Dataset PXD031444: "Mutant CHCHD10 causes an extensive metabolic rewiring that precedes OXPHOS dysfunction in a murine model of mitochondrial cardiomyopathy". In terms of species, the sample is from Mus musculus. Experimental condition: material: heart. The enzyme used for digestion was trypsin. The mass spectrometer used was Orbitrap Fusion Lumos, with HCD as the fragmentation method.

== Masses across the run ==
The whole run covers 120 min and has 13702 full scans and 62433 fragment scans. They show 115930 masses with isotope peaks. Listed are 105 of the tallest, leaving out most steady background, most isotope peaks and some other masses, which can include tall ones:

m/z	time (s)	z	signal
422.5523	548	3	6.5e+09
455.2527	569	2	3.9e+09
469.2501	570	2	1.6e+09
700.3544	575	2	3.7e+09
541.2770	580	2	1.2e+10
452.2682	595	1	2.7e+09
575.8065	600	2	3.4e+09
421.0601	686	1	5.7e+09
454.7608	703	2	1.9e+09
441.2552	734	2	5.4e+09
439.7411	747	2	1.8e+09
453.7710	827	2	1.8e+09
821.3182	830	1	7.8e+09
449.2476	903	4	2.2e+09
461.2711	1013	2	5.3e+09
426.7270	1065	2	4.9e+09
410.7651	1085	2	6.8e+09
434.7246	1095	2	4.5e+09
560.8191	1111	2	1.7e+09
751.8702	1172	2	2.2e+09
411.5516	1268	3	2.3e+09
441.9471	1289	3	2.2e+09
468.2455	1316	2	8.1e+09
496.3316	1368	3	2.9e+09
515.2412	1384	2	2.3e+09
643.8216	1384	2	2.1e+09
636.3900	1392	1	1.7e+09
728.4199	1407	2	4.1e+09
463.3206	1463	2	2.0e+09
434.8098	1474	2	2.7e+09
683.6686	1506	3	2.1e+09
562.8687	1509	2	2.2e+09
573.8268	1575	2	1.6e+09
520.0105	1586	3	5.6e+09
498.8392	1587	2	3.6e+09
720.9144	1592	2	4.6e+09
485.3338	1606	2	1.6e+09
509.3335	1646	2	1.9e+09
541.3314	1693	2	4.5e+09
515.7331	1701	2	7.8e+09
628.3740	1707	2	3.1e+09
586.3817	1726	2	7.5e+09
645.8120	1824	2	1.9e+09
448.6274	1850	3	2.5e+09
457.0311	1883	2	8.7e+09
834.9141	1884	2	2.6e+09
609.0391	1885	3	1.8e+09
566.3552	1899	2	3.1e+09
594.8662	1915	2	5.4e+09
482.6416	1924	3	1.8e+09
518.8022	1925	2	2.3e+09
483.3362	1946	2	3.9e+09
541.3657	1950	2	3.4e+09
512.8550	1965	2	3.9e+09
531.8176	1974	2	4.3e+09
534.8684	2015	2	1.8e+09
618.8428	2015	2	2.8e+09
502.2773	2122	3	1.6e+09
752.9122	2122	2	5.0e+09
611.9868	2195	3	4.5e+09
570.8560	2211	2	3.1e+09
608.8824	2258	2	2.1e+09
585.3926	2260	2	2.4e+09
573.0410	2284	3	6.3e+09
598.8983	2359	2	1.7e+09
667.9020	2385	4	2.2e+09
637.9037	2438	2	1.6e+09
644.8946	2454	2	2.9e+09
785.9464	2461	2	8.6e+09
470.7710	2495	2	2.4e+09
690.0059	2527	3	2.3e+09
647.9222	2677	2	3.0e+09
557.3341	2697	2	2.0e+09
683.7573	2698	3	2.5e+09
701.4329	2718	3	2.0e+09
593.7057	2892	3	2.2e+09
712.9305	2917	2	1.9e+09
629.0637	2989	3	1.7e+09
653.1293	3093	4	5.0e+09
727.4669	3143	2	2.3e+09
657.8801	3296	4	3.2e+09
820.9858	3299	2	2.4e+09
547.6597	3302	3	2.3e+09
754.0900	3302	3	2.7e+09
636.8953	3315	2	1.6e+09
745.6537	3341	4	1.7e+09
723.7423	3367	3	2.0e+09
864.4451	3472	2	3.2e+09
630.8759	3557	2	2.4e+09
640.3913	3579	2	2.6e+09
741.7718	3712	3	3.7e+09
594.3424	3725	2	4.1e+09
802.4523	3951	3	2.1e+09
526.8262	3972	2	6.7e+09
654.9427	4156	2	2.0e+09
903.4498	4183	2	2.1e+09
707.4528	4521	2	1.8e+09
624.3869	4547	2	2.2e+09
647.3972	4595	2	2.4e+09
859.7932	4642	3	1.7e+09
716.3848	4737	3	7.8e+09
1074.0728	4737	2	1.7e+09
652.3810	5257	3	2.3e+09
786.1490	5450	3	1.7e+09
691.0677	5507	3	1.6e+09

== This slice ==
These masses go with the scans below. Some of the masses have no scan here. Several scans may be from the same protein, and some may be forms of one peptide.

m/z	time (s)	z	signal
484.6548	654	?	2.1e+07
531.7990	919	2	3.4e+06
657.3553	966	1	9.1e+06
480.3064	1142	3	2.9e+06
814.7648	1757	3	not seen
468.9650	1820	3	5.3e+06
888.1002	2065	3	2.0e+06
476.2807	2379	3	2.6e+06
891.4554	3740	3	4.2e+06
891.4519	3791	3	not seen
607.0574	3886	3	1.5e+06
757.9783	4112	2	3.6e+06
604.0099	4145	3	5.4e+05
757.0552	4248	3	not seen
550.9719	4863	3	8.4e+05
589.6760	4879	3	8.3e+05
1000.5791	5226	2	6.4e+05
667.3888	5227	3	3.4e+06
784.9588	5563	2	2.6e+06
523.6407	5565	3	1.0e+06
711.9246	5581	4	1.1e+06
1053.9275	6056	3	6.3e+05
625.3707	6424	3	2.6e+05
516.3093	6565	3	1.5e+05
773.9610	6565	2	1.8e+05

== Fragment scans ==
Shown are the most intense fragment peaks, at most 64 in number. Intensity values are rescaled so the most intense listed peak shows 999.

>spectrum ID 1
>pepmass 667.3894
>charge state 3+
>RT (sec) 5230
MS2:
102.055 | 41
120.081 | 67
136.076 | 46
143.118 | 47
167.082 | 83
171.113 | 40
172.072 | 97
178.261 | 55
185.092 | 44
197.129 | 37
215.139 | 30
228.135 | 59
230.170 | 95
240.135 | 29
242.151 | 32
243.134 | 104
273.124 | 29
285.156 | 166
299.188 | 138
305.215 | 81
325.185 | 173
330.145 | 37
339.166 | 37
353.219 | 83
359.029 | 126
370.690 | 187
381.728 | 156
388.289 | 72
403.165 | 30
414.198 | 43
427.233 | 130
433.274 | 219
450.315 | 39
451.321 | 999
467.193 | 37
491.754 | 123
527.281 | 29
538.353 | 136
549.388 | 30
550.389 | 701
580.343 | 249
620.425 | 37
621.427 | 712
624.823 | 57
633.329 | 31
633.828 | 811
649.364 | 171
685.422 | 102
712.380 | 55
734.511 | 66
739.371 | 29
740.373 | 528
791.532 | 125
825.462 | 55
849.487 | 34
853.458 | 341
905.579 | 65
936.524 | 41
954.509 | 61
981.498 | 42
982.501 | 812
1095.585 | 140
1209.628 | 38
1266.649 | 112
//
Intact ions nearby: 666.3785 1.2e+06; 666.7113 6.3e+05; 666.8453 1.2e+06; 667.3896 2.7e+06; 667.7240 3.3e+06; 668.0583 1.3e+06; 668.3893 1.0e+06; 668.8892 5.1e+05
Ions assigned:
y1+ +K[TMTpro] 451.321
y2+ +V 550.389
y3+ +A 621.427
y4+ +L 734.511
y5+ +G 791.532
y6+ +N 905.579
b1+ +[TMTpro]-Q 433.274
b2+ +F 580.343
b3+ +C[Carbamidomethyl] 740.373
b4+ +L 853.458
b5+ +E 982.501
b6+ +L 1095.585
b7+ +N 1209.628
b8+ +G 1266.649
a3+ 712.380
a4+ 825.462
a5+ 954.509
internal GL-CO 143.118
internal GL 171.113
internal NG 172.072
internal LE-CO 215.139
internal LN 228.135
internal GLA 242.151
internal LE 243.134
internal LNG 285.156
internal C[Carbamidomethyl]LE 403.165
internal ELNG 414.198
imm. E 102.055
imm. F 120.081
tag ion 305.215
Leading candidate: [TMTpro]-QFC[Carbamidomethyl]LELNGLAVK[TMTpro], probability 0.99
Protein: MOB-like protein phocein (Mob4, Q6PEB6)

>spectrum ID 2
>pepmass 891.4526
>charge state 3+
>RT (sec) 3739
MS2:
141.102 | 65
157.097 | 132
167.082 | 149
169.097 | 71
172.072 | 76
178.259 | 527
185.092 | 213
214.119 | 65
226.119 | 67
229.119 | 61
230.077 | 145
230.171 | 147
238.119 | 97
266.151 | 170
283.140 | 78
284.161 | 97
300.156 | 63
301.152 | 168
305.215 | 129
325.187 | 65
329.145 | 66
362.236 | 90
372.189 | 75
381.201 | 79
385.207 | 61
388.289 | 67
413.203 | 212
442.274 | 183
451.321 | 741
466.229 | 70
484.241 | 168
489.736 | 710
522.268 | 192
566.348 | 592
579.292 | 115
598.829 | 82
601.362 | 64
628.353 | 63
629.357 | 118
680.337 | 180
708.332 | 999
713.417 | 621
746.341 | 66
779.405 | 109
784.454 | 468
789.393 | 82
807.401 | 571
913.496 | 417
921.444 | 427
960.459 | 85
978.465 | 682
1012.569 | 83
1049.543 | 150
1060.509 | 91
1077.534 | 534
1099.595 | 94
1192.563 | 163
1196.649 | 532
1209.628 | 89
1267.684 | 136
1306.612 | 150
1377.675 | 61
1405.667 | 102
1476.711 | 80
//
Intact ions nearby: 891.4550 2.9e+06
Ions assigned:
y1+ +K[TMTpro] 451.321
y2+ +D 566.348
y3+ +F 713.417
y4+ +A 784.454
y5+ +E 913.496
y6+ +V 1012.569
y7+ +S 1099.595
y8+ +P 1196.649
y8++ 598.829
y9+ +A 1267.684
b1+ +[TMTpro]-G 362.236
b2+ +C[Carbamidomethyl] 522.268
b3+ +G 579.292
b4+ +E 708.332
b5+ +V 807.401
b6+ +N 921.444
b7+ +G 978.465
b8+ +V 1077.534
b9+ +N[Deamidated] 1192.563
b11+ +GG 1306.612
b12+ +V 1405.667
b13+ +A 1476.711
b5-H2O+ 789.393
b7-H2O+ 960.459
b8-NH3+ 1060.509
a4+ 680.337
a5+ 779.405
a8+ 1049.543
a12+ 1377.675
internal AP-CO 141.102
internal GV 157.097
internal PS-H2O 167.082
internal AP 169.097
internal NG 172.072
internal PS 185.092
internal VN 214.119
internal EV 229.119
internal N[Deamidated]GG 230.077
internal PSV-H2O 266.151
internal PSV 284.161
internal VEA 300.156
internal GVAP 325.187
internal GVN[Deamidated]G 329.145
internal PSVE 413.203
internal PSVEA 484.241
tag ion 305.215
Leading candidate: [TMTpro]-GC[Carbamidomethyl]GEVNGVN[Deamidated]GGVAPSVEAFDK[TMTpro], probability 0.99
Protein: Adenylyl cyclase-associated protein 2 (Cap2, Q9CYT6)

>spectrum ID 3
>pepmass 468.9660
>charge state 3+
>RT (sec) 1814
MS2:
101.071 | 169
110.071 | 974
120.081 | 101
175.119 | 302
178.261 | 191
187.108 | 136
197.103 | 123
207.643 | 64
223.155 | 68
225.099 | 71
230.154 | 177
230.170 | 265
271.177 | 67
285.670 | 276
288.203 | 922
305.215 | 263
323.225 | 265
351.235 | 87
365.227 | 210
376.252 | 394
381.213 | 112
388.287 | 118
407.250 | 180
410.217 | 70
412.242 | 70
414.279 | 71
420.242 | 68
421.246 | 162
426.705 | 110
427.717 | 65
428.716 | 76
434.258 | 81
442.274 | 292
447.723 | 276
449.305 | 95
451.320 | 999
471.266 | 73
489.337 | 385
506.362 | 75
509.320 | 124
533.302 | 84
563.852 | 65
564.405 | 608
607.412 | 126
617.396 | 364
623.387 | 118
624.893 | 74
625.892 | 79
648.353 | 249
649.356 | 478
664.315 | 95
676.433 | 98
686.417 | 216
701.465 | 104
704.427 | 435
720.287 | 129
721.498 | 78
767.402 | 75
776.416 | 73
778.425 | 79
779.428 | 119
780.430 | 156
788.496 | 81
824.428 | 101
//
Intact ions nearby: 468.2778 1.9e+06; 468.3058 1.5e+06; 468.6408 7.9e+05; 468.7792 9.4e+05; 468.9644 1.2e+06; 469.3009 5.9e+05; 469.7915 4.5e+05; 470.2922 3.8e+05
Ions assigned:
y1+ +K[TMTpro] 451.320
y2+ +L 564.405
y3+ +H 701.465
y3++ 351.235
y4+ +S 788.496
b1+ +[TMTpro]-A 376.252
b2+ +L 489.337
b3+ +Q 617.396
b4+ +S 704.427
b5++ +H 421.246
b4-H2O+ 686.417
b5-H2O++ 412.242
a4+ 676.433
imm. Q 101.071
imm. H 110.071
tag ion 305.215
Leading candidate: [TMTpro]-ALQSHLK[TMTpro], probability 0.99
Protein: CLIP-associating protein 1 (Clasp1, Q80TV8)

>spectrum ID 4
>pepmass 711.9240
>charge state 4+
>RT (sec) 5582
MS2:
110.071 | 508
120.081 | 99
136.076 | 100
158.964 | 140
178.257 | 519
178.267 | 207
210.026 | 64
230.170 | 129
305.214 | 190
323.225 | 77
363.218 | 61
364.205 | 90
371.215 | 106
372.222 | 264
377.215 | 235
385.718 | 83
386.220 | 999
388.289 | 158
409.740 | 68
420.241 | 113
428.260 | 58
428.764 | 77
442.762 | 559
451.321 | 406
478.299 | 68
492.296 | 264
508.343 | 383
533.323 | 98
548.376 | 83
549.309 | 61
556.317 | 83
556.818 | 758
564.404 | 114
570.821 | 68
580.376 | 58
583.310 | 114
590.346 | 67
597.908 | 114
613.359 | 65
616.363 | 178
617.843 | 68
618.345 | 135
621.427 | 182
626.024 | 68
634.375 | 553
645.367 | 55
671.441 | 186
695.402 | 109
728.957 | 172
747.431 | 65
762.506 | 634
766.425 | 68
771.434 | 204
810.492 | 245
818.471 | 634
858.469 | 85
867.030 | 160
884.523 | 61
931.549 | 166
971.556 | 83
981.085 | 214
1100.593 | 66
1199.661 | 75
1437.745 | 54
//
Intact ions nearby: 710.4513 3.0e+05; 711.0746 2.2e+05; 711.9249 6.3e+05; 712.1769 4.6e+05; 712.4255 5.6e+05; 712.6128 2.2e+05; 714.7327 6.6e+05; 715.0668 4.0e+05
Ions assigned:
y1+ +K[TMTpro] 451.321
y2+ +L 564.404
y4+ +PT 762.506
y5++ +K[TMTpro] 597.908
y6++ +F 671.441
y7++ +D 728.957
y8++ +Y 810.492
y9++ +I 867.030
y10++ +E 931.549
y11++ +V 981.085
b1+ +[TMTpro]-D 420.241
b2+ +L 533.323
b3+ +T 634.375
b4+ +H 771.434
b4++ 386.220
b5+ +L 884.523
b5++ 442.762
b6++ +V 492.296
b7++ +E 556.818
b8++ +I 613.359
b3-H2O+ 616.363
b4-H2O++ 377.215
internal FK[TMTpro] 580.376
internal DFK[TMTpro] 695.402
internal YDFK[TMTpro] 858.469
imm. H 110.071
imm. F 120.081
imm. Y 136.076
tag ion 305.214
Leading candidate: [TMTpro]-DLTHLVEIYDFK[TMTpro]PTLK[TMTpro], probability 0.99
Protein: R3H and coiled-coil domain-containing protein 1 (R3hcc1, Q8BSI6)

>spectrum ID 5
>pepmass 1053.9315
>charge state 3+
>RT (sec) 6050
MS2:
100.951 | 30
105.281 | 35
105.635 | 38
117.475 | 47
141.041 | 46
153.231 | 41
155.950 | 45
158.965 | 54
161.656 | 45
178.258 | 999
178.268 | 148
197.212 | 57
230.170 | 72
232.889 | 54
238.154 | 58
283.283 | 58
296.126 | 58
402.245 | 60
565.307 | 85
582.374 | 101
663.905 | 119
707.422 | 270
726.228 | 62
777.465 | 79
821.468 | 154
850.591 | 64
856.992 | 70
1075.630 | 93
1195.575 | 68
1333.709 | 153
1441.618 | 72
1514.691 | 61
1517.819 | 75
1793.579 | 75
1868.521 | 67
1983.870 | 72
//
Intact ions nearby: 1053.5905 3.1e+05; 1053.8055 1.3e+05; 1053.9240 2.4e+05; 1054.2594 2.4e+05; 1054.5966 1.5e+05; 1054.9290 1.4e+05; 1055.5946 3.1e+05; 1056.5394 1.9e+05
Ions assigned: none made
Leading candidate: no peptide assigned

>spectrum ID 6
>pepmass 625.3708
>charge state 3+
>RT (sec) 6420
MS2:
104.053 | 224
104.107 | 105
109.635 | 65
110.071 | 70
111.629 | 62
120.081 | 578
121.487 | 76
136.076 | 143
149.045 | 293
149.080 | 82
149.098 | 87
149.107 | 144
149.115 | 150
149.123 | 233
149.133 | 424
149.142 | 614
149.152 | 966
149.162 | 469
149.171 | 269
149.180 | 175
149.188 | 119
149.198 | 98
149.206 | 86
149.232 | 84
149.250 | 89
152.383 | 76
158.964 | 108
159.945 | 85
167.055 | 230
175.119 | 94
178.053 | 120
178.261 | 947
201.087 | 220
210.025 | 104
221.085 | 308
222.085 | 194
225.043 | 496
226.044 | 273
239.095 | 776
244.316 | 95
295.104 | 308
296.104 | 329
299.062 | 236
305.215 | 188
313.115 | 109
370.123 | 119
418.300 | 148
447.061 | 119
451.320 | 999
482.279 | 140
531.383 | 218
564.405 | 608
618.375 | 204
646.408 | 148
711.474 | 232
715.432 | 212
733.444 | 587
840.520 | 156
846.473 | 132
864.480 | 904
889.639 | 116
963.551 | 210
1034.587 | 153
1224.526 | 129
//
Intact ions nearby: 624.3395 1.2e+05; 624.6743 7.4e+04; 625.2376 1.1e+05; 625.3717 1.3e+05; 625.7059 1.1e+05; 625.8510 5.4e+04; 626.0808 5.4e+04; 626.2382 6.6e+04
Ions assigned:
y1+ +K[TMTpro] 451.320
y2+ +L 564.405
y3+ +F 711.474
y4+ +E 840.520
b1+ +[TMTpro]-L 418.300
b2+ +I 531.383
b3+ +N[Deamidated] 646.408
b4+ +S 733.444
b5+ +M 864.480
b6+ +V 963.551
b7+ +A 1034.587
b4-H2O+ 715.432
b5-H2O+ 846.473
imm. M 104.053
imm. F 120.081
tag ion 305.215
Leading candidate: [TMTpro]-LIN[Deamidated]SMVAEFLK[TMTpro], probability 0.99
Protein: Adenylyl cyclase-associated protein 2 (Cap2, Q9CYT6)

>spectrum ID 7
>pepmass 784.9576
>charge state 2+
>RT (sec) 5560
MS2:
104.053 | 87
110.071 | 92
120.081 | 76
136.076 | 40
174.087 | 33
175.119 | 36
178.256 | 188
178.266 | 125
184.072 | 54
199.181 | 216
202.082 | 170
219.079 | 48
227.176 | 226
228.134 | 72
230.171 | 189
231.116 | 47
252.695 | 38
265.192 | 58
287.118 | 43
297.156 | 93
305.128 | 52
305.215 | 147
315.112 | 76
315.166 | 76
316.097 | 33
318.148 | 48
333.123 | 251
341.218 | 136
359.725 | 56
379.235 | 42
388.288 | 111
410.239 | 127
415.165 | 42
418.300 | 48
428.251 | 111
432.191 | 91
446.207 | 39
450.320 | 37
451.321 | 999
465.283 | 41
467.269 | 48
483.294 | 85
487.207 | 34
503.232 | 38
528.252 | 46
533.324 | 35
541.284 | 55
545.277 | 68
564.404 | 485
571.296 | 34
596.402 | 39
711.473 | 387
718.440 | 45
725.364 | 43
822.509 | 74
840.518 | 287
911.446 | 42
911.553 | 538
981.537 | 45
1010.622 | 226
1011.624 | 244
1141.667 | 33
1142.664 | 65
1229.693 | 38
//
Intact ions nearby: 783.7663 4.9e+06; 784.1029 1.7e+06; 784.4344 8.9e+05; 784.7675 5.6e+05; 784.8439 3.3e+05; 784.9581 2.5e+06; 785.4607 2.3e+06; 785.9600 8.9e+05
Compared with scan 6, this peptide measures about 305.19 Da lighter. Shared peaks include scan 6's y1+, y2+, y3+ and y4+. Shifted by that mass: that scan's b3+ to 341.218, b4+ to 428.251.
Ions assigned:
y1+ +K[TMTpro] 451.321
y2+ +L 564.404
y3+ +F 711.473
y4+ +E 840.518
y5+ +A 911.553
y6+ +V 1010.622
y7+ +M 1141.667
b2+ +LI 227.176
b3+ +N 341.218
b4+ +S 428.251
y4-H2O+ 822.509
b4-H2O+ 410.239
b5-H2O+ 541.284
a2+ 199.181
internal NS-CO 174.087
internal NS-H2O 184.072
internal NS 202.082
internal SM 219.079
internal IN 228.134
internal MV 231.116
internal INS-H2O 297.156
internal NSM-H2O 315.112
internal INS 315.166
internal SMV 318.148
internal NSM 333.123
internal NSMV 432.191
internal INSM 446.207
imm. M 104.053
imm. F 120.081
tag ion 305.215
y6+ isotope 1011.624
Leading candidate: LINSMVAEFLK[TMTpro], probability 0.99
Protein: Adenylyl cyclase-associated protein 2 (Cap2, Q9CYT6)

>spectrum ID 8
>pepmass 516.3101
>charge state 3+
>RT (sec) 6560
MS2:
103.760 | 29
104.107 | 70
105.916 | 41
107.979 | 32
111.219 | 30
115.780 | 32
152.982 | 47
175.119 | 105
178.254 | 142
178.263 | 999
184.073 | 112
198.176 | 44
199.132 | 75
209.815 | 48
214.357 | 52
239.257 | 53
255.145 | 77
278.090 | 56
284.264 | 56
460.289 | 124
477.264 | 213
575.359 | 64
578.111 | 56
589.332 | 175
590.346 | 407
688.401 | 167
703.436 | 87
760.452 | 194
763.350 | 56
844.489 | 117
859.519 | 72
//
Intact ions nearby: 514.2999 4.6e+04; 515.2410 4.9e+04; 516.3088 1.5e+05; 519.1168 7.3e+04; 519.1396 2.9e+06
Ions assigned:
y1+ +R 175.119
y4+ +ALT 460.289
y5+ +E 589.332
y6+ +V 688.401
y8+ +GV 844.489
b2+ +[TMTpro]-GD 477.264
b3+ +L 590.346
b4+ +I 703.436
b5+ +G 760.452
b6+ +V 859.519
Leading candidate: [TMTpro]-GDLIGVVEALTR, probability 0.99
Protein: Patatin-like phospholipase domain-containing protein 6 (Pnpla6, Q3TRM4)

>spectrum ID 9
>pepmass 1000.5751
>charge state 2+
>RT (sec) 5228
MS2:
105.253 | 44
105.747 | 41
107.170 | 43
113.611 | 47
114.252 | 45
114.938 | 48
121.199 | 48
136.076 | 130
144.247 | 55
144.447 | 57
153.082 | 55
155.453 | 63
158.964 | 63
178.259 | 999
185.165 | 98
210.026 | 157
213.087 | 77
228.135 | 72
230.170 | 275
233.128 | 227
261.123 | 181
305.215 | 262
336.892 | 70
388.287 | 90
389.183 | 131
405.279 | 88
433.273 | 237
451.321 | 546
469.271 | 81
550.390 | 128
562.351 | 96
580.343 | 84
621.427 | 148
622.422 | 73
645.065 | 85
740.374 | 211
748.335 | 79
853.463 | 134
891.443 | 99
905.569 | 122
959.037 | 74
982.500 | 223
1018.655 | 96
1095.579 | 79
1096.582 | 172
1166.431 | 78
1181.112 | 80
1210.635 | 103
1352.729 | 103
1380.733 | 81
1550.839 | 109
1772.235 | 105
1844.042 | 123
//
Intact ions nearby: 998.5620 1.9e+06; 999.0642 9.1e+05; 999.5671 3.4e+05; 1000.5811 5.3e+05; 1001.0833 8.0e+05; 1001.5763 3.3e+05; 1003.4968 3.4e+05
The same neutral mass as scan 1, in a different charge state and at about the same time. Shared peaks include scan 1's b3+, b4+, b5+, b6+, y1+, y2+, y3+ and y6+.
Ions assigned:
y1+ +K[TMTpro] 451.321
y2+ +V 550.390
y3+ +A 621.427
y6+ +NGL 905.569
y7+ +L 1018.655
b1+ +[TMTpro]-Q 433.273
b2+ +F 580.343
b3+ +C[Carbamidomethyl] 740.374
b4+ +L 853.463
b5+ +E 982.500
b6+ +L 1095.579
a1+ 405.279
tag ion 305.215
Leading candidate: [TMTpro]-QFC[Carbamidomethyl]LELNGLAVK[TMTpro], probability 0.90
Protein: MOB-like protein phocein (Mob4, Q6PEB6)

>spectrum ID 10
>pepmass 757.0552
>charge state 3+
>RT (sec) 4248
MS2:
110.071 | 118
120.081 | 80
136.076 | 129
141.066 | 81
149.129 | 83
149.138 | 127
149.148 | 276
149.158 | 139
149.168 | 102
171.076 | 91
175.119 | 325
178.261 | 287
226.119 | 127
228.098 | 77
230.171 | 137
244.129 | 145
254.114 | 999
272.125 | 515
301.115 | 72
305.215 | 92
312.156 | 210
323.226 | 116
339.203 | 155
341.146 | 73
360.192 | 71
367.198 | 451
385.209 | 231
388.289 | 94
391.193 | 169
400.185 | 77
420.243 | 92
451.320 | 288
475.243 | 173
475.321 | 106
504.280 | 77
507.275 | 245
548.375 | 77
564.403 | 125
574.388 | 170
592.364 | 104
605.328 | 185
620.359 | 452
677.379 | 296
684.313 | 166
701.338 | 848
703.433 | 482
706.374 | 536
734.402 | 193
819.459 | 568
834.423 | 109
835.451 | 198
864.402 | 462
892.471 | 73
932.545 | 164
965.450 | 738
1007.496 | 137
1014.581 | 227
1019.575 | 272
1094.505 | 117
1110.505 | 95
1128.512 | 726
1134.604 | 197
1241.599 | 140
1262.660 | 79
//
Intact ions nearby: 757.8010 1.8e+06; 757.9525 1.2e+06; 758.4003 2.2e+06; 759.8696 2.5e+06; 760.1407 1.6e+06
Ions assigned:
y1+ +R 175.119
y3+ +SE 391.193
y4+ +L 504.280
y5+ +T 605.328
y6+ +T 706.374
y7+ +L 819.459
y8+ +L 932.545
y9+ +S 1019.575
y10+ +D 1134.604
y11+ +Q 1262.660
b1+ +[TMTpro]-D 420.243
b2+ +S 507.275
b3+ +I 620.359
b4+ +G 677.379
b5+ +G 734.402
b6+ +T 835.451
b7+ +G 892.471
b8+ +D 1007.496
y4-NH3++ 244.129
a3+ 592.364
internal GDQ 301.115
tag ion 305.215
Leading candidate: [TMTpro]-DSIGGTGDQDSLLTTLSER, probability 0.99
Protein: Unconventional myosin-XVIIIa (Myo18a, A0A4Y5WWJ7)

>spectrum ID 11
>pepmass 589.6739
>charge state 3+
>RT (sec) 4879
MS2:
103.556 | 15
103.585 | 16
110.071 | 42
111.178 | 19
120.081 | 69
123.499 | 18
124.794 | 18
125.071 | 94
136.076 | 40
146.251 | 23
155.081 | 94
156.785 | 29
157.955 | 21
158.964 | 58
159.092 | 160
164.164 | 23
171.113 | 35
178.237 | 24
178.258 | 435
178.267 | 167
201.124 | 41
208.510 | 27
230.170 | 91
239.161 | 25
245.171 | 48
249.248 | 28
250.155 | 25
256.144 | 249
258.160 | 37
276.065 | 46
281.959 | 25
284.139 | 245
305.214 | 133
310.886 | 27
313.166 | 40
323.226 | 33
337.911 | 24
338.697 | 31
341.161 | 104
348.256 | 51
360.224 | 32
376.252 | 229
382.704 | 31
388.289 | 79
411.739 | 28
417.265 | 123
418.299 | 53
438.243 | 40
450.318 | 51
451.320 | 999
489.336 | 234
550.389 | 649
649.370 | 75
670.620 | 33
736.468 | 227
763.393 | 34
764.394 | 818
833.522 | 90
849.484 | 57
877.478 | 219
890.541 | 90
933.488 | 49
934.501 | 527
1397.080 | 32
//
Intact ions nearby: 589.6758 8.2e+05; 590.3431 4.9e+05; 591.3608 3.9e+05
Ions assigned:
y1+ +K[TMTpro] 451.320
y2+ +V 550.389
y3+ +W 736.468
y4+ +P 833.522
y4++ 417.265
y5+ +G 890.541
b1+ +[TMTpro]-A 376.252
b2+ +L 489.336
b3+ +C[Carbamidomethyl] 649.370
b4+ +D 764.394
b5+ +L 877.478
b6+ +G 934.501
y3-NH3++ 360.224
a1+ 348.256
a5+ 849.484
internal GP 155.081
internal LG 171.113
internal PW-CO 256.144
internal C[Carbamidomethyl]D 276.065
internal PW 284.139
internal GPW 341.161
imm. W 159.092
tag ion 305.214
Leading candidate: [TMTpro]-ALC[Carbamidomethyl]DLGPWVK[TMTpro], probability 0.90
Protein: Vitamin K epoxide reductase complex subunit 1-like protein 1 (Vkorc1l1, Q6TEK5)

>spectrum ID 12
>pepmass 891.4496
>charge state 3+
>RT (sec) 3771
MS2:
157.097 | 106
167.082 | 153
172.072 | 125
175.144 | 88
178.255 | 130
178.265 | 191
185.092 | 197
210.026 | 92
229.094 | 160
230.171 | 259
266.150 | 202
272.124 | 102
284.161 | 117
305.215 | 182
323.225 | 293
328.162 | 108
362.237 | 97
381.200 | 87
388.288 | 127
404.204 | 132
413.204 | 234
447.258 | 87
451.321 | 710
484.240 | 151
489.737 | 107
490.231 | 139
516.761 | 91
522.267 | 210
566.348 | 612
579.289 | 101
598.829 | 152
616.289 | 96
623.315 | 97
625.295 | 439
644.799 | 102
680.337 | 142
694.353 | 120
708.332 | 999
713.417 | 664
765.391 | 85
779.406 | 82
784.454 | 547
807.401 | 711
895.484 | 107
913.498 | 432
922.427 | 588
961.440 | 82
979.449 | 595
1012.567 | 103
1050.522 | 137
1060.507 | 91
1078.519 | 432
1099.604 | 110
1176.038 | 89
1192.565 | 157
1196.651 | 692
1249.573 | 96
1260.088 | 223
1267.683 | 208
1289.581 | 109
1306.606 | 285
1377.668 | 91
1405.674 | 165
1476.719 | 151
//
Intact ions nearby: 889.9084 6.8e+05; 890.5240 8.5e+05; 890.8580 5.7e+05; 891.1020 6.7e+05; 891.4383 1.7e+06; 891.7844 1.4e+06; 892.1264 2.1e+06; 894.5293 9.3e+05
Same precursor as scan 2. A modification may sit on another residue here, which would move the fragments between the two sites. Shared peaks include scan 2's y3+, y4+, y5+, y6+, y7+, y8+, y8++ and y9+.
Ions assigned:
y1+ +K[TMTpro] 451.321
y2+ +D 566.348
y3+ +F 713.417
y4+ +A 784.454
y5+ +E 913.498
y6+ +V 1012.567
y7+ +S 1099.604
y8+ +P 1196.651
y8++ 598.829
y9+ +A 1267.683
b1+ +[TMTpro]-G 362.237
b2+ +C[Carbamidomethyl] 522.267
b3+ +G 579.289
b4+ +E 708.332
b5+ +V 807.401
b6+ +N[Deamidated] 922.427
b7+ +G 979.449
b8+ +V 1078.519
b9+ +N 1192.565
b10+ +G 1249.573
b11+ +G 1306.606
b12+ +V 1405.674
b13+ +A 1476.719
y5-H2O+ 895.484
b7-H2O+ 961.440
b8-H2O+ 1060.507
b11-NH3+ 1289.581
a4+ 680.337
a5+ 779.406
a8+ 1050.522
internal GV 157.097
internal PS-H2O 167.082
internal NG 172.072
internal PS 185.092
internal NGG 229.094
internal PSV-H2O 266.150
internal VN[Deamidated]G 272.124
internal PSV 284.161
internal GVNG 328.162
internal PSVE 413.204
internal PSVEA 484.240
tag ion 305.215
Leading candidate: [TMTpro]-GC[Carbamidomethyl]GEVN[Deamidated]GVNGGVAPSVEAFDK[TMTpro], probability 0.90
Protein: Adenylyl cyclase-associated protein 2 (Cap2, Q9CYT6)

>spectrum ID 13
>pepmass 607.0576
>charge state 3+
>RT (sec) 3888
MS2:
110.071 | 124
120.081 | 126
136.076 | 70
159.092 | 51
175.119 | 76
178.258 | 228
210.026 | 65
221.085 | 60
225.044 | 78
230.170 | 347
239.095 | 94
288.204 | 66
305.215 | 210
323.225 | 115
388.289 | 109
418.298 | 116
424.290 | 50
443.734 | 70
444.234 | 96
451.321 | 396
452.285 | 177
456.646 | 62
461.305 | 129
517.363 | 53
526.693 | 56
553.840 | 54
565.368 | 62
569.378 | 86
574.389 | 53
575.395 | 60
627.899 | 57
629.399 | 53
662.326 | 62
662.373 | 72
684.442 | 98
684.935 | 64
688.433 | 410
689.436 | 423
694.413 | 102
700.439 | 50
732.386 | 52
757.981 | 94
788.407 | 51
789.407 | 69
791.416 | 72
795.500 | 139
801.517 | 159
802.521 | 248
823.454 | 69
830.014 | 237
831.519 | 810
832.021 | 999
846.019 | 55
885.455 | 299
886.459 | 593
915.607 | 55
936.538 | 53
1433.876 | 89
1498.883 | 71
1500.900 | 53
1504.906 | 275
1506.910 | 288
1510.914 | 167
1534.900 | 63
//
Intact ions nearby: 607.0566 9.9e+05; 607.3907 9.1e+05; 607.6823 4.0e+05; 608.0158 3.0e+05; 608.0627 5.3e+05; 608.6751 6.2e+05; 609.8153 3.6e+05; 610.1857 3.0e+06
Ions assigned:
y1+ +K[TMTpro] 451.321
y5++ 627.899
y6++ +I 684.442
b1+ +[TMTpro]-F 452.285
b2+ +I 565.368
b3+ +E 694.413
b4+ +E 823.454
b5+ +L 936.538
a1+ 424.290
imm. F 120.081
tag ion 305.215
Leading candidate: [TMTpro]-FIEELK[TMTpro]K[TMTpro], probability 0.80 or [TMTpro]-FLEELK[TMTpro]K[TMTpro], probability 0.10
Leucine and isoleucine cannot be told apart here.
Protein: Protein tyrosine phosphatase type IVA 1 (Ptp4a1, Q63739) (or a close relative)

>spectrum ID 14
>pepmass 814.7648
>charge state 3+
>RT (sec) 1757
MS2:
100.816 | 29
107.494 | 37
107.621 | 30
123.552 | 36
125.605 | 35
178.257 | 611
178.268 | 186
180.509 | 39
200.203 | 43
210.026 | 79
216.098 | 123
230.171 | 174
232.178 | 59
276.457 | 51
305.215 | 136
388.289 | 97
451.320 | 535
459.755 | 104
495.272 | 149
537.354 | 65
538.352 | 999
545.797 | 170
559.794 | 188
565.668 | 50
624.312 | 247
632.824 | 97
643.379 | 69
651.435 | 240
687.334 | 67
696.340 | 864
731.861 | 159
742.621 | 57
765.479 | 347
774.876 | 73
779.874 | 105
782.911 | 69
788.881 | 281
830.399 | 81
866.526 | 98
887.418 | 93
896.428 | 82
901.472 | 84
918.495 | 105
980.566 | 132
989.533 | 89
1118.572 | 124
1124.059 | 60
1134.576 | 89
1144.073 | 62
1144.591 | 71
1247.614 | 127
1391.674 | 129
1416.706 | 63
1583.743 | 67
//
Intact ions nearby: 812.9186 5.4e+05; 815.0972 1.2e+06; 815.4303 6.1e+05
Ions assigned:
y1+ +K[TMTpro] 451.320
y2+ +S 538.352
y3+ +L 651.435
y4+ +N 765.479
y5+ +T 866.526
y6+ +N 980.566
b5+ 918.495
b5++ 459.755
b6+ +A 989.533
b6++ 495.272
b7+ +E 1118.572
b7++ 559.794
b8+ +E 1247.614
b8++ 624.312
b10++ +QS 731.861
b11++ +N 788.881
b13++ +TN 896.428
b3-NH3+ 643.379
b5-NH3+ 901.472
b11-H2O++ 779.874
b12-H2O++ 830.399
b13-H2O++ 887.418
internal QS 216.098
tag ion 305.215
Leading candidate: [TMTpro]-RQAEEAEEQSNTNLSK[TMTpro], probability 0.99
Protein: Myosin-2 (Myh2, G3UW82)

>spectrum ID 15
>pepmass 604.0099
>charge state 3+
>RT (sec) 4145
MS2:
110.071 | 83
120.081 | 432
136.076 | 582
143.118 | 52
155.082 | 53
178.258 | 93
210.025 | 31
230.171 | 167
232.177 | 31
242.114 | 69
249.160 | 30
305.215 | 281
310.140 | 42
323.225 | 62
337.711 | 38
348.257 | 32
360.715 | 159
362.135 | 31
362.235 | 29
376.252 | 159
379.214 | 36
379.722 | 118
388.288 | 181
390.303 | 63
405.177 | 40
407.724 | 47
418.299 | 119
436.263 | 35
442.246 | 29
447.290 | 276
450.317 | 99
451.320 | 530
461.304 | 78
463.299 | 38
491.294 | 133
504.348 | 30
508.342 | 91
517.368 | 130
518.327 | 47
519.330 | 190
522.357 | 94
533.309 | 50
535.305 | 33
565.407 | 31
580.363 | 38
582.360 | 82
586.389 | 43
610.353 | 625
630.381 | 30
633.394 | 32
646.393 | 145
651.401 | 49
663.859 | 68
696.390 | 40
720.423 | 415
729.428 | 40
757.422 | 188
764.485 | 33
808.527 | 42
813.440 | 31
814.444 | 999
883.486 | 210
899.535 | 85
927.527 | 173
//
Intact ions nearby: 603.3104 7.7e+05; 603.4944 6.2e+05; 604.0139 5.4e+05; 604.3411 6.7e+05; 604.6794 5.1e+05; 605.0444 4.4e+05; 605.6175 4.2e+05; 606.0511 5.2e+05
Ions assigned:
y1+ +K[TMTpro] 451.320
y2+ +A 522.357
y4+ +D[Dehydrated]T 720.423
y4++ 360.715
y5+ +Y 883.486
y5++ 442.246
b1+ +[TMTpro]-A 376.252
b2+ +A 447.290
b3+ +Y 610.353
b4+ +F 757.422
b5+ +G 814.444
b6+ +I 927.527
y2-H2O+ 504.348
a1+ 348.257
a3+ 582.360
a4+ 729.428
a6+ 899.535
internal YD[Dehydrated]T 362.135
imm. F 120.081
imm. Y 136.076
tag ion 305.215
Leading candidate: [TMTpro]-AAYFGIYD[Dehydrated]TAK[TMTpro], probability 0.55 or [TMTpro]-AAYFGIYDT[Dehydrated]AK[TMTpro], probability 0.35
These differ only in where the modification sits.
Protein: ADP/ATP translocase 2 (Slc25a5, P51881)

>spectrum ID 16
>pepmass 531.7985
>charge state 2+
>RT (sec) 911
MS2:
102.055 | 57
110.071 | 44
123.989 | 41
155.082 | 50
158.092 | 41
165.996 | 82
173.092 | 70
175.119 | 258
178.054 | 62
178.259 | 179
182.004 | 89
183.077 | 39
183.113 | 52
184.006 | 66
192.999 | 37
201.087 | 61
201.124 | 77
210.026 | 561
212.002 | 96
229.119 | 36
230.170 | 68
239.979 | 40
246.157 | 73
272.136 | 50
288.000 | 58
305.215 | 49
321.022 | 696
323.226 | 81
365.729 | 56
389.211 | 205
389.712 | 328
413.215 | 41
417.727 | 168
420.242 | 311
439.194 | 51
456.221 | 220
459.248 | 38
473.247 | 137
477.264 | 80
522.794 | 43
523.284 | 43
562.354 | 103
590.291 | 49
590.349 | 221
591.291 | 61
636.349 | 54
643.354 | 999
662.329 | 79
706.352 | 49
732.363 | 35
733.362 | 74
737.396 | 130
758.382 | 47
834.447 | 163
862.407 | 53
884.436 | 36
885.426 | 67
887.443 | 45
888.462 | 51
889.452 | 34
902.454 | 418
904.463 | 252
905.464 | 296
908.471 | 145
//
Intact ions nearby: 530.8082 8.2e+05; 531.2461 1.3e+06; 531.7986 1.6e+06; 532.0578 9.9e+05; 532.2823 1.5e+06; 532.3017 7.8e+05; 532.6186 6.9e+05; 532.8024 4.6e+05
Ions assigned: none made
Leading candidate: no reliable match

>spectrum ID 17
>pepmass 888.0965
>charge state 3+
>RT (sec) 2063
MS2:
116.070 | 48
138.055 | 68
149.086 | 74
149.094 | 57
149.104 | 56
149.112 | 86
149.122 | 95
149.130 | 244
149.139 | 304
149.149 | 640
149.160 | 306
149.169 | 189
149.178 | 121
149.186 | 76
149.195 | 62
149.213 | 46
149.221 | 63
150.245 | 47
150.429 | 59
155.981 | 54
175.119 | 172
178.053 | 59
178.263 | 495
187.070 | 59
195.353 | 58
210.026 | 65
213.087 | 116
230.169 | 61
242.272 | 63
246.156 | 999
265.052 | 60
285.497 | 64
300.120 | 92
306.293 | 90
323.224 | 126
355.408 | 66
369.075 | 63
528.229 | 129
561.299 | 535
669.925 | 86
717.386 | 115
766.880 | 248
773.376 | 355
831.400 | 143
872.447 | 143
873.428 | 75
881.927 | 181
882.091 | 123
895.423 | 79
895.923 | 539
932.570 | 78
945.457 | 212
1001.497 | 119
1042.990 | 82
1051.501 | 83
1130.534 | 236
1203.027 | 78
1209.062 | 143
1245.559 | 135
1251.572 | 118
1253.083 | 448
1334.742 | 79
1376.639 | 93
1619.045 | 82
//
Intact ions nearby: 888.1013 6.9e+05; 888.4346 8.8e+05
Ions assigned:
y1+ +R 175.119
y2+ +A 246.156
y5+ +SID 561.299
y7+ +PD 773.376
y8+ +V 872.447
y9+ +E 1001.497
y10+ +E 1130.534
y11+ +D 1245.559
y19++ 1042.990
b12++ 766.880
b13++ +E 831.400
b14++ +E 895.923
b15++ +V 945.457
b17++ +PD 1051.501
b20++ +SID 1209.062
b4-NH3+ 717.386
precursor-H2O+++ 882.091
internal GE 187.070
internal PD 213.087
internal PDS 300.120
internal PDSID 528.229
Leading candidate: [TMTpro]-SGERPVTAGEEDEEVPDSIDAR, probability 0.90
Protein: Cytosolic iron-sulfur assembly component 2B (Ciao2b, Q9D187)

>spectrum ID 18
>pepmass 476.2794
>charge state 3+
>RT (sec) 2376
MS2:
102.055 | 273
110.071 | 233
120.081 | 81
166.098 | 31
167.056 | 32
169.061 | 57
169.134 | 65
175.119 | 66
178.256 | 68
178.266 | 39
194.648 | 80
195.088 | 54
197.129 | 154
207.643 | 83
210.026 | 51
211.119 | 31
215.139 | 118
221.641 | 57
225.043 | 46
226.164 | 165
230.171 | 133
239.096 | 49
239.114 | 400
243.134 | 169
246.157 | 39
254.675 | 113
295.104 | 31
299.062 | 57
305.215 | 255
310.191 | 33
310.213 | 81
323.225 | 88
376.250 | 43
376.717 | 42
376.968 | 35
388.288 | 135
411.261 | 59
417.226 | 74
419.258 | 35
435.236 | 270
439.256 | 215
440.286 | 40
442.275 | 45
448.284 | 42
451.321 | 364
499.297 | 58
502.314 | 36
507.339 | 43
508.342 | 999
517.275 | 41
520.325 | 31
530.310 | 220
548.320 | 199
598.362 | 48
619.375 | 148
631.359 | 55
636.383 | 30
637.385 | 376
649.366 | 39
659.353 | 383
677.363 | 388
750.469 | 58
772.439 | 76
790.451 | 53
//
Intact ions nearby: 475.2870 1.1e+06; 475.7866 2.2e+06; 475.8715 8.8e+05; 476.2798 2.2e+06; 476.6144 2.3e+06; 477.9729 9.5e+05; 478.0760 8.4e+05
Ions assigned:
y1+ +K[TMTpro] 451.321
y1++ 226.164
y2+ +G 508.342
y2++ 254.675
y3+ +E 637.385
y4+ +L 750.469
b2+ +HT 239.114
b4+ +PV 435.236
b5+ +L 548.320
b6+ +E 677.363
b7+ +L 790.451
y3-H2O+ 619.375
y3-H2O++ 310.191
y9-H2O++ 636.383
b4-H2O+ 417.226
b5-H2O+ 530.310
b6-H2O+ 659.353
b7-H2O+ 772.439
a2+ 211.119
a5+ 520.325
a6+ 649.366
internal PV-CO 169.134
internal PV 197.129
internal LE-CO 215.139
internal LE 243.134
internal PVL 310.213
internal TPVL 411.261
internal PVLE 439.256
imm. E 102.055
imm. H 110.071
tag ion 305.215
Leading candidate: HTPVLELEGK[TMTpro], probability 0.99
Protein: Adenylyl cyclase-associated protein 2 (Cap2, Q9CYT6)

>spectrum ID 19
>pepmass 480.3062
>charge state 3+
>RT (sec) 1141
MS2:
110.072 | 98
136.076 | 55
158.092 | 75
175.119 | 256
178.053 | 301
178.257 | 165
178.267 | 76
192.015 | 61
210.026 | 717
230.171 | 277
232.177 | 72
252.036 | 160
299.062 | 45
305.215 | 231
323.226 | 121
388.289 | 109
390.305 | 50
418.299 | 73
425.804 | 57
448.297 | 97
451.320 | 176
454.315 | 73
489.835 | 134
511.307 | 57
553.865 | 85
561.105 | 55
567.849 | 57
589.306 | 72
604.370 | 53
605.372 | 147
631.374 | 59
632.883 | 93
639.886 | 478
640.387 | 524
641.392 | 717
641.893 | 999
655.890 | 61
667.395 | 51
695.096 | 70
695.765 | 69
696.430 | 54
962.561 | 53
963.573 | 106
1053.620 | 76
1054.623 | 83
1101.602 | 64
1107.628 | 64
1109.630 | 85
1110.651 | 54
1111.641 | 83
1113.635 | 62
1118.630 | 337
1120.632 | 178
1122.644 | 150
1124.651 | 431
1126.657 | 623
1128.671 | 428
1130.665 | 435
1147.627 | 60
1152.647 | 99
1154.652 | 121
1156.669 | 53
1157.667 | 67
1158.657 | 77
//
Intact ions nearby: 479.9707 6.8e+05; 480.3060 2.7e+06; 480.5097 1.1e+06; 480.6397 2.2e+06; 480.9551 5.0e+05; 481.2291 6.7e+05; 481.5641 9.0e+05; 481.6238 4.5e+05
Ions assigned:
y1+ +R 175.119
y6+ 589.306
y7++ +K[TMTpro] 511.307
b1+ +[TMTpro]-L 418.299
b2++ +K[TMTpro] 425.804
b3++ +G 454.315
b4++ +A 489.835
b5++ +Q 553.865
y1-NH3+ 158.092
a1+ 390.305
tag ion 305.215
Leading candidate: [TMTpro]-LK[TMTpro]GAQTGR, probability 0.85 or [TMTpro]-IK[TMTpro]SNVNR, probability 0.05
The fragments do not clearly separate these candidates.
Protein: V-type proton ATPase subunit D (Atp6v1d, P57746)

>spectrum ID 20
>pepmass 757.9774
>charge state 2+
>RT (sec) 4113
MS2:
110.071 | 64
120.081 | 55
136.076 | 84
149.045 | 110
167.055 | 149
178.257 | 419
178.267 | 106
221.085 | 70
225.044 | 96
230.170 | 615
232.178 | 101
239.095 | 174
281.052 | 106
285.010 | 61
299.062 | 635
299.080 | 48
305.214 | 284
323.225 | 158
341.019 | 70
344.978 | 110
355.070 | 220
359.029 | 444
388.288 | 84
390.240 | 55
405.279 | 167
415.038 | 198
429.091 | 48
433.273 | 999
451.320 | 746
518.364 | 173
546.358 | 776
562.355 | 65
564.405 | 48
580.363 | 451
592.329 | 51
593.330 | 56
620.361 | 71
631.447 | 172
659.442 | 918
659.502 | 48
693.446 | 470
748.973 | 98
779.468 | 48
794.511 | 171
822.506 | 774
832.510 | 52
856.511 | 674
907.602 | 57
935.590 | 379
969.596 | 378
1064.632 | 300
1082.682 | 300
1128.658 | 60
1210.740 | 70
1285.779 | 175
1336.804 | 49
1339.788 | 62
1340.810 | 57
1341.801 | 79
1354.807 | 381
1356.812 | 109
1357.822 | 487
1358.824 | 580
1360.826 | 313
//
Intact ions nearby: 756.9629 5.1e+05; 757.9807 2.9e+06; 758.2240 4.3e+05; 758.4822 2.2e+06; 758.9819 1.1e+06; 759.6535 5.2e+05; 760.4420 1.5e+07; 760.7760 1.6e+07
Ions assigned:
y1+ +K[TMTpro] 451.320
y2+ +E 580.363
y3+ +L 693.446
y4+ +Y 856.511
y5+ +L 969.596
y6+ +L 1082.682
b1+ +[TMTpro]-Q 433.273
b2+ +L 546.358
b3+ +L 659.442
b4+ +Y 822.506
b5+ +L 935.590
b6+ +E 1064.632
y2-H2O+ 562.355
a1+ 405.279
a2+ 518.364
a3+ 631.447
a4+ 794.511
precursor-H2O++ 748.973
internal LLY 390.240
imm. Y 136.076
tag ion 305.214
Leading candidate: [TMTpro]-QLLYLEK[TMTpro], probability 0.99
Protein: Protein tyrosine phosphatase type IVA 1 (Ptp4a1, Q63739) (or a close relative)

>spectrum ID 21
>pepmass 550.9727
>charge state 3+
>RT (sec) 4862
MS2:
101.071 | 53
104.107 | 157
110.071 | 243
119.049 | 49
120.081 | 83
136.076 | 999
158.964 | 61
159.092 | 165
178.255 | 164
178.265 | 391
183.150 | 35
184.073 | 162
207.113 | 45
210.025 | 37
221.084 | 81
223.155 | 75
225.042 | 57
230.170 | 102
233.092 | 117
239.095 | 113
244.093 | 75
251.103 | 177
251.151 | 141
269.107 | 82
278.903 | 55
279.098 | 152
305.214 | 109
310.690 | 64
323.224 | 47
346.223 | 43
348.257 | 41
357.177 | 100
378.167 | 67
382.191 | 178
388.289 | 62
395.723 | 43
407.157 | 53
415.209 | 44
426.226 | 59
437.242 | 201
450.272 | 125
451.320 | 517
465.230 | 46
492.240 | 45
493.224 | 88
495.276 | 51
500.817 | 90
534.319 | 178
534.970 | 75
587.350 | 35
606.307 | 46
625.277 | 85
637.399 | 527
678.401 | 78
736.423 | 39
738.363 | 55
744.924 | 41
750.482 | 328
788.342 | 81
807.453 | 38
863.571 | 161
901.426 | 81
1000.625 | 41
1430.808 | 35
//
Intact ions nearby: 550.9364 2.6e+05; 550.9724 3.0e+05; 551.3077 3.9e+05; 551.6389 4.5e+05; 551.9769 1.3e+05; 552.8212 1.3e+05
Ions assigned:
y1+ +K[TMTpro] 451.320
y2+ +W 637.399
y3+ +L 750.482
y4+ +L 863.571
y5+ +H 1000.625
y5++ 500.817
b2+ +YD 279.098
b3+ +Q 407.157
b6+ +LMH 788.342
b7+ +L 901.426
y2-NH3++ 310.690
y8-NH3++ 678.401
a2+ 251.103
internal HL-CO 223.155
internal DQ 244.093
internal HL 251.151
internal MH 269.107
internal DQL 357.177
internal LMH 382.191
internal LMHL 495.276
imm. Q 101.071
imm. H 110.071
imm. Y 136.076
imm. W 159.092
tag ion 305.214
Leading candidate: YDQLMHLLWK[TMTpro], probability 0.99
Protein: NADH-ubiquinone oxidoreductase chain 1 (Mtnd1, P03888)

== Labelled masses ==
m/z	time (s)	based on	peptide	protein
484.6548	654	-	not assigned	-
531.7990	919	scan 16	not assigned	-
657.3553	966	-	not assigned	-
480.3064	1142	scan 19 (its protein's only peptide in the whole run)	[TMTpro]-LK[TMTpro]GAQTGR	Atp6v1d (rests on one peptide)
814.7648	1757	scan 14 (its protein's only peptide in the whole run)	[TMTpro]-RQAEEAEEQSNTNLSK[TMTpro]	Myh2 (rests on one peptide)
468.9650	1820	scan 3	[TMTpro]-ALQSHLK[TMTpro]	Clasp1
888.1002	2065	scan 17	[TMTpro]-SGERPVTAGEEDEEVPDSIDAR	Ciao2b
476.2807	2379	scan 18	HTPVLELEGK[TMTpro]	Cap2
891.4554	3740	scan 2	[TMTpro]-GC[Carbamidomethyl]GEVNGVN[Deamidated]GGVAPSVEAFDK[TMTpro]	Cap2
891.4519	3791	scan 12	[TMTpro]-GC[Carbamidomethyl]GEVN[Deamidated]GVNGGVAPSVEAFDK[TMTpro]	Cap2
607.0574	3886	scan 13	[TMTpro]-FIEELK[TMTpro]K[TMTpro] (I or L uncertain)	Ptp4a1 (or a close relative)
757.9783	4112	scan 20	[TMTpro]-QLLYLEK[TMTpro]	Ptp4a1 (or a close relative)
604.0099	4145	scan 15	[TMTpro]-AAYFGIYD[Dehydrated]TAK[TMTpro] (site uncertain)	Slc25a5
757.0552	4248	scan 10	[TMTpro]-DSIGGTGDQDSLLTTLSER	Myo18a
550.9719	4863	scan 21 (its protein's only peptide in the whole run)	YDQLMHLLWK[TMTpro]	Mtnd1 (rests on one peptide)
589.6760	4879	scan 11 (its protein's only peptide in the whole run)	[TMTpro]-ALC[Carbamidomethyl]DLGPWVK[TMTpro]	Vkorc1l1 (rests on one peptide)
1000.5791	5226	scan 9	[TMTpro]-QFC[Carbamidomethyl]LELNGLAVK[TMTpro]	Mob4
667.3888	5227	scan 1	[TMTpro]-QFC[Carbamidomethyl]LELNGLAVK[TMTpro]	Mob4
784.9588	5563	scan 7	LINSMVAEFLK[TMTpro]	Cap2
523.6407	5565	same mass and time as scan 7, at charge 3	LINSMVAEFLK[TMTpro]	Cap2
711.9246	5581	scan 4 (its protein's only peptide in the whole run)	[TMTpro]-DLTHLVEIYDFK[TMTpro]PTLK[TMTpro]	R3hcc1 (rests on one peptide)
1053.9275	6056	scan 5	not assigned	-
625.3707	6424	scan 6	[TMTpro]-LIN[Deamidated]SMVAEFLK[TMTpro]	Cap2
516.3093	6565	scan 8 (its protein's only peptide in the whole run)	[TMTpro]-GDLIGVVEALTR	Pnpla6 (rests on one peptide)
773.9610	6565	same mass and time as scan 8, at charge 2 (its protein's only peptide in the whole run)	[TMTpro]-GDLIGVVEALTR	Pnpla6 (rests on one peptide)

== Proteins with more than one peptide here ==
- Scans 2, 6, 7, 12 and 18: 3 peptides of Adenylyl cyclase-associated protein 2 (Cap2, Q9CYT6). These scans cover residues 31-62 and 320-329 of its 476 residues.
- Scans 13 and 20: 2 peptides of Protein tyrosine phosphatase type IVA 1 (Ptp4a1, Q63739). These scans cover residues 33-39 and 145-151 of its 173 residues. Each could also come from a close relative.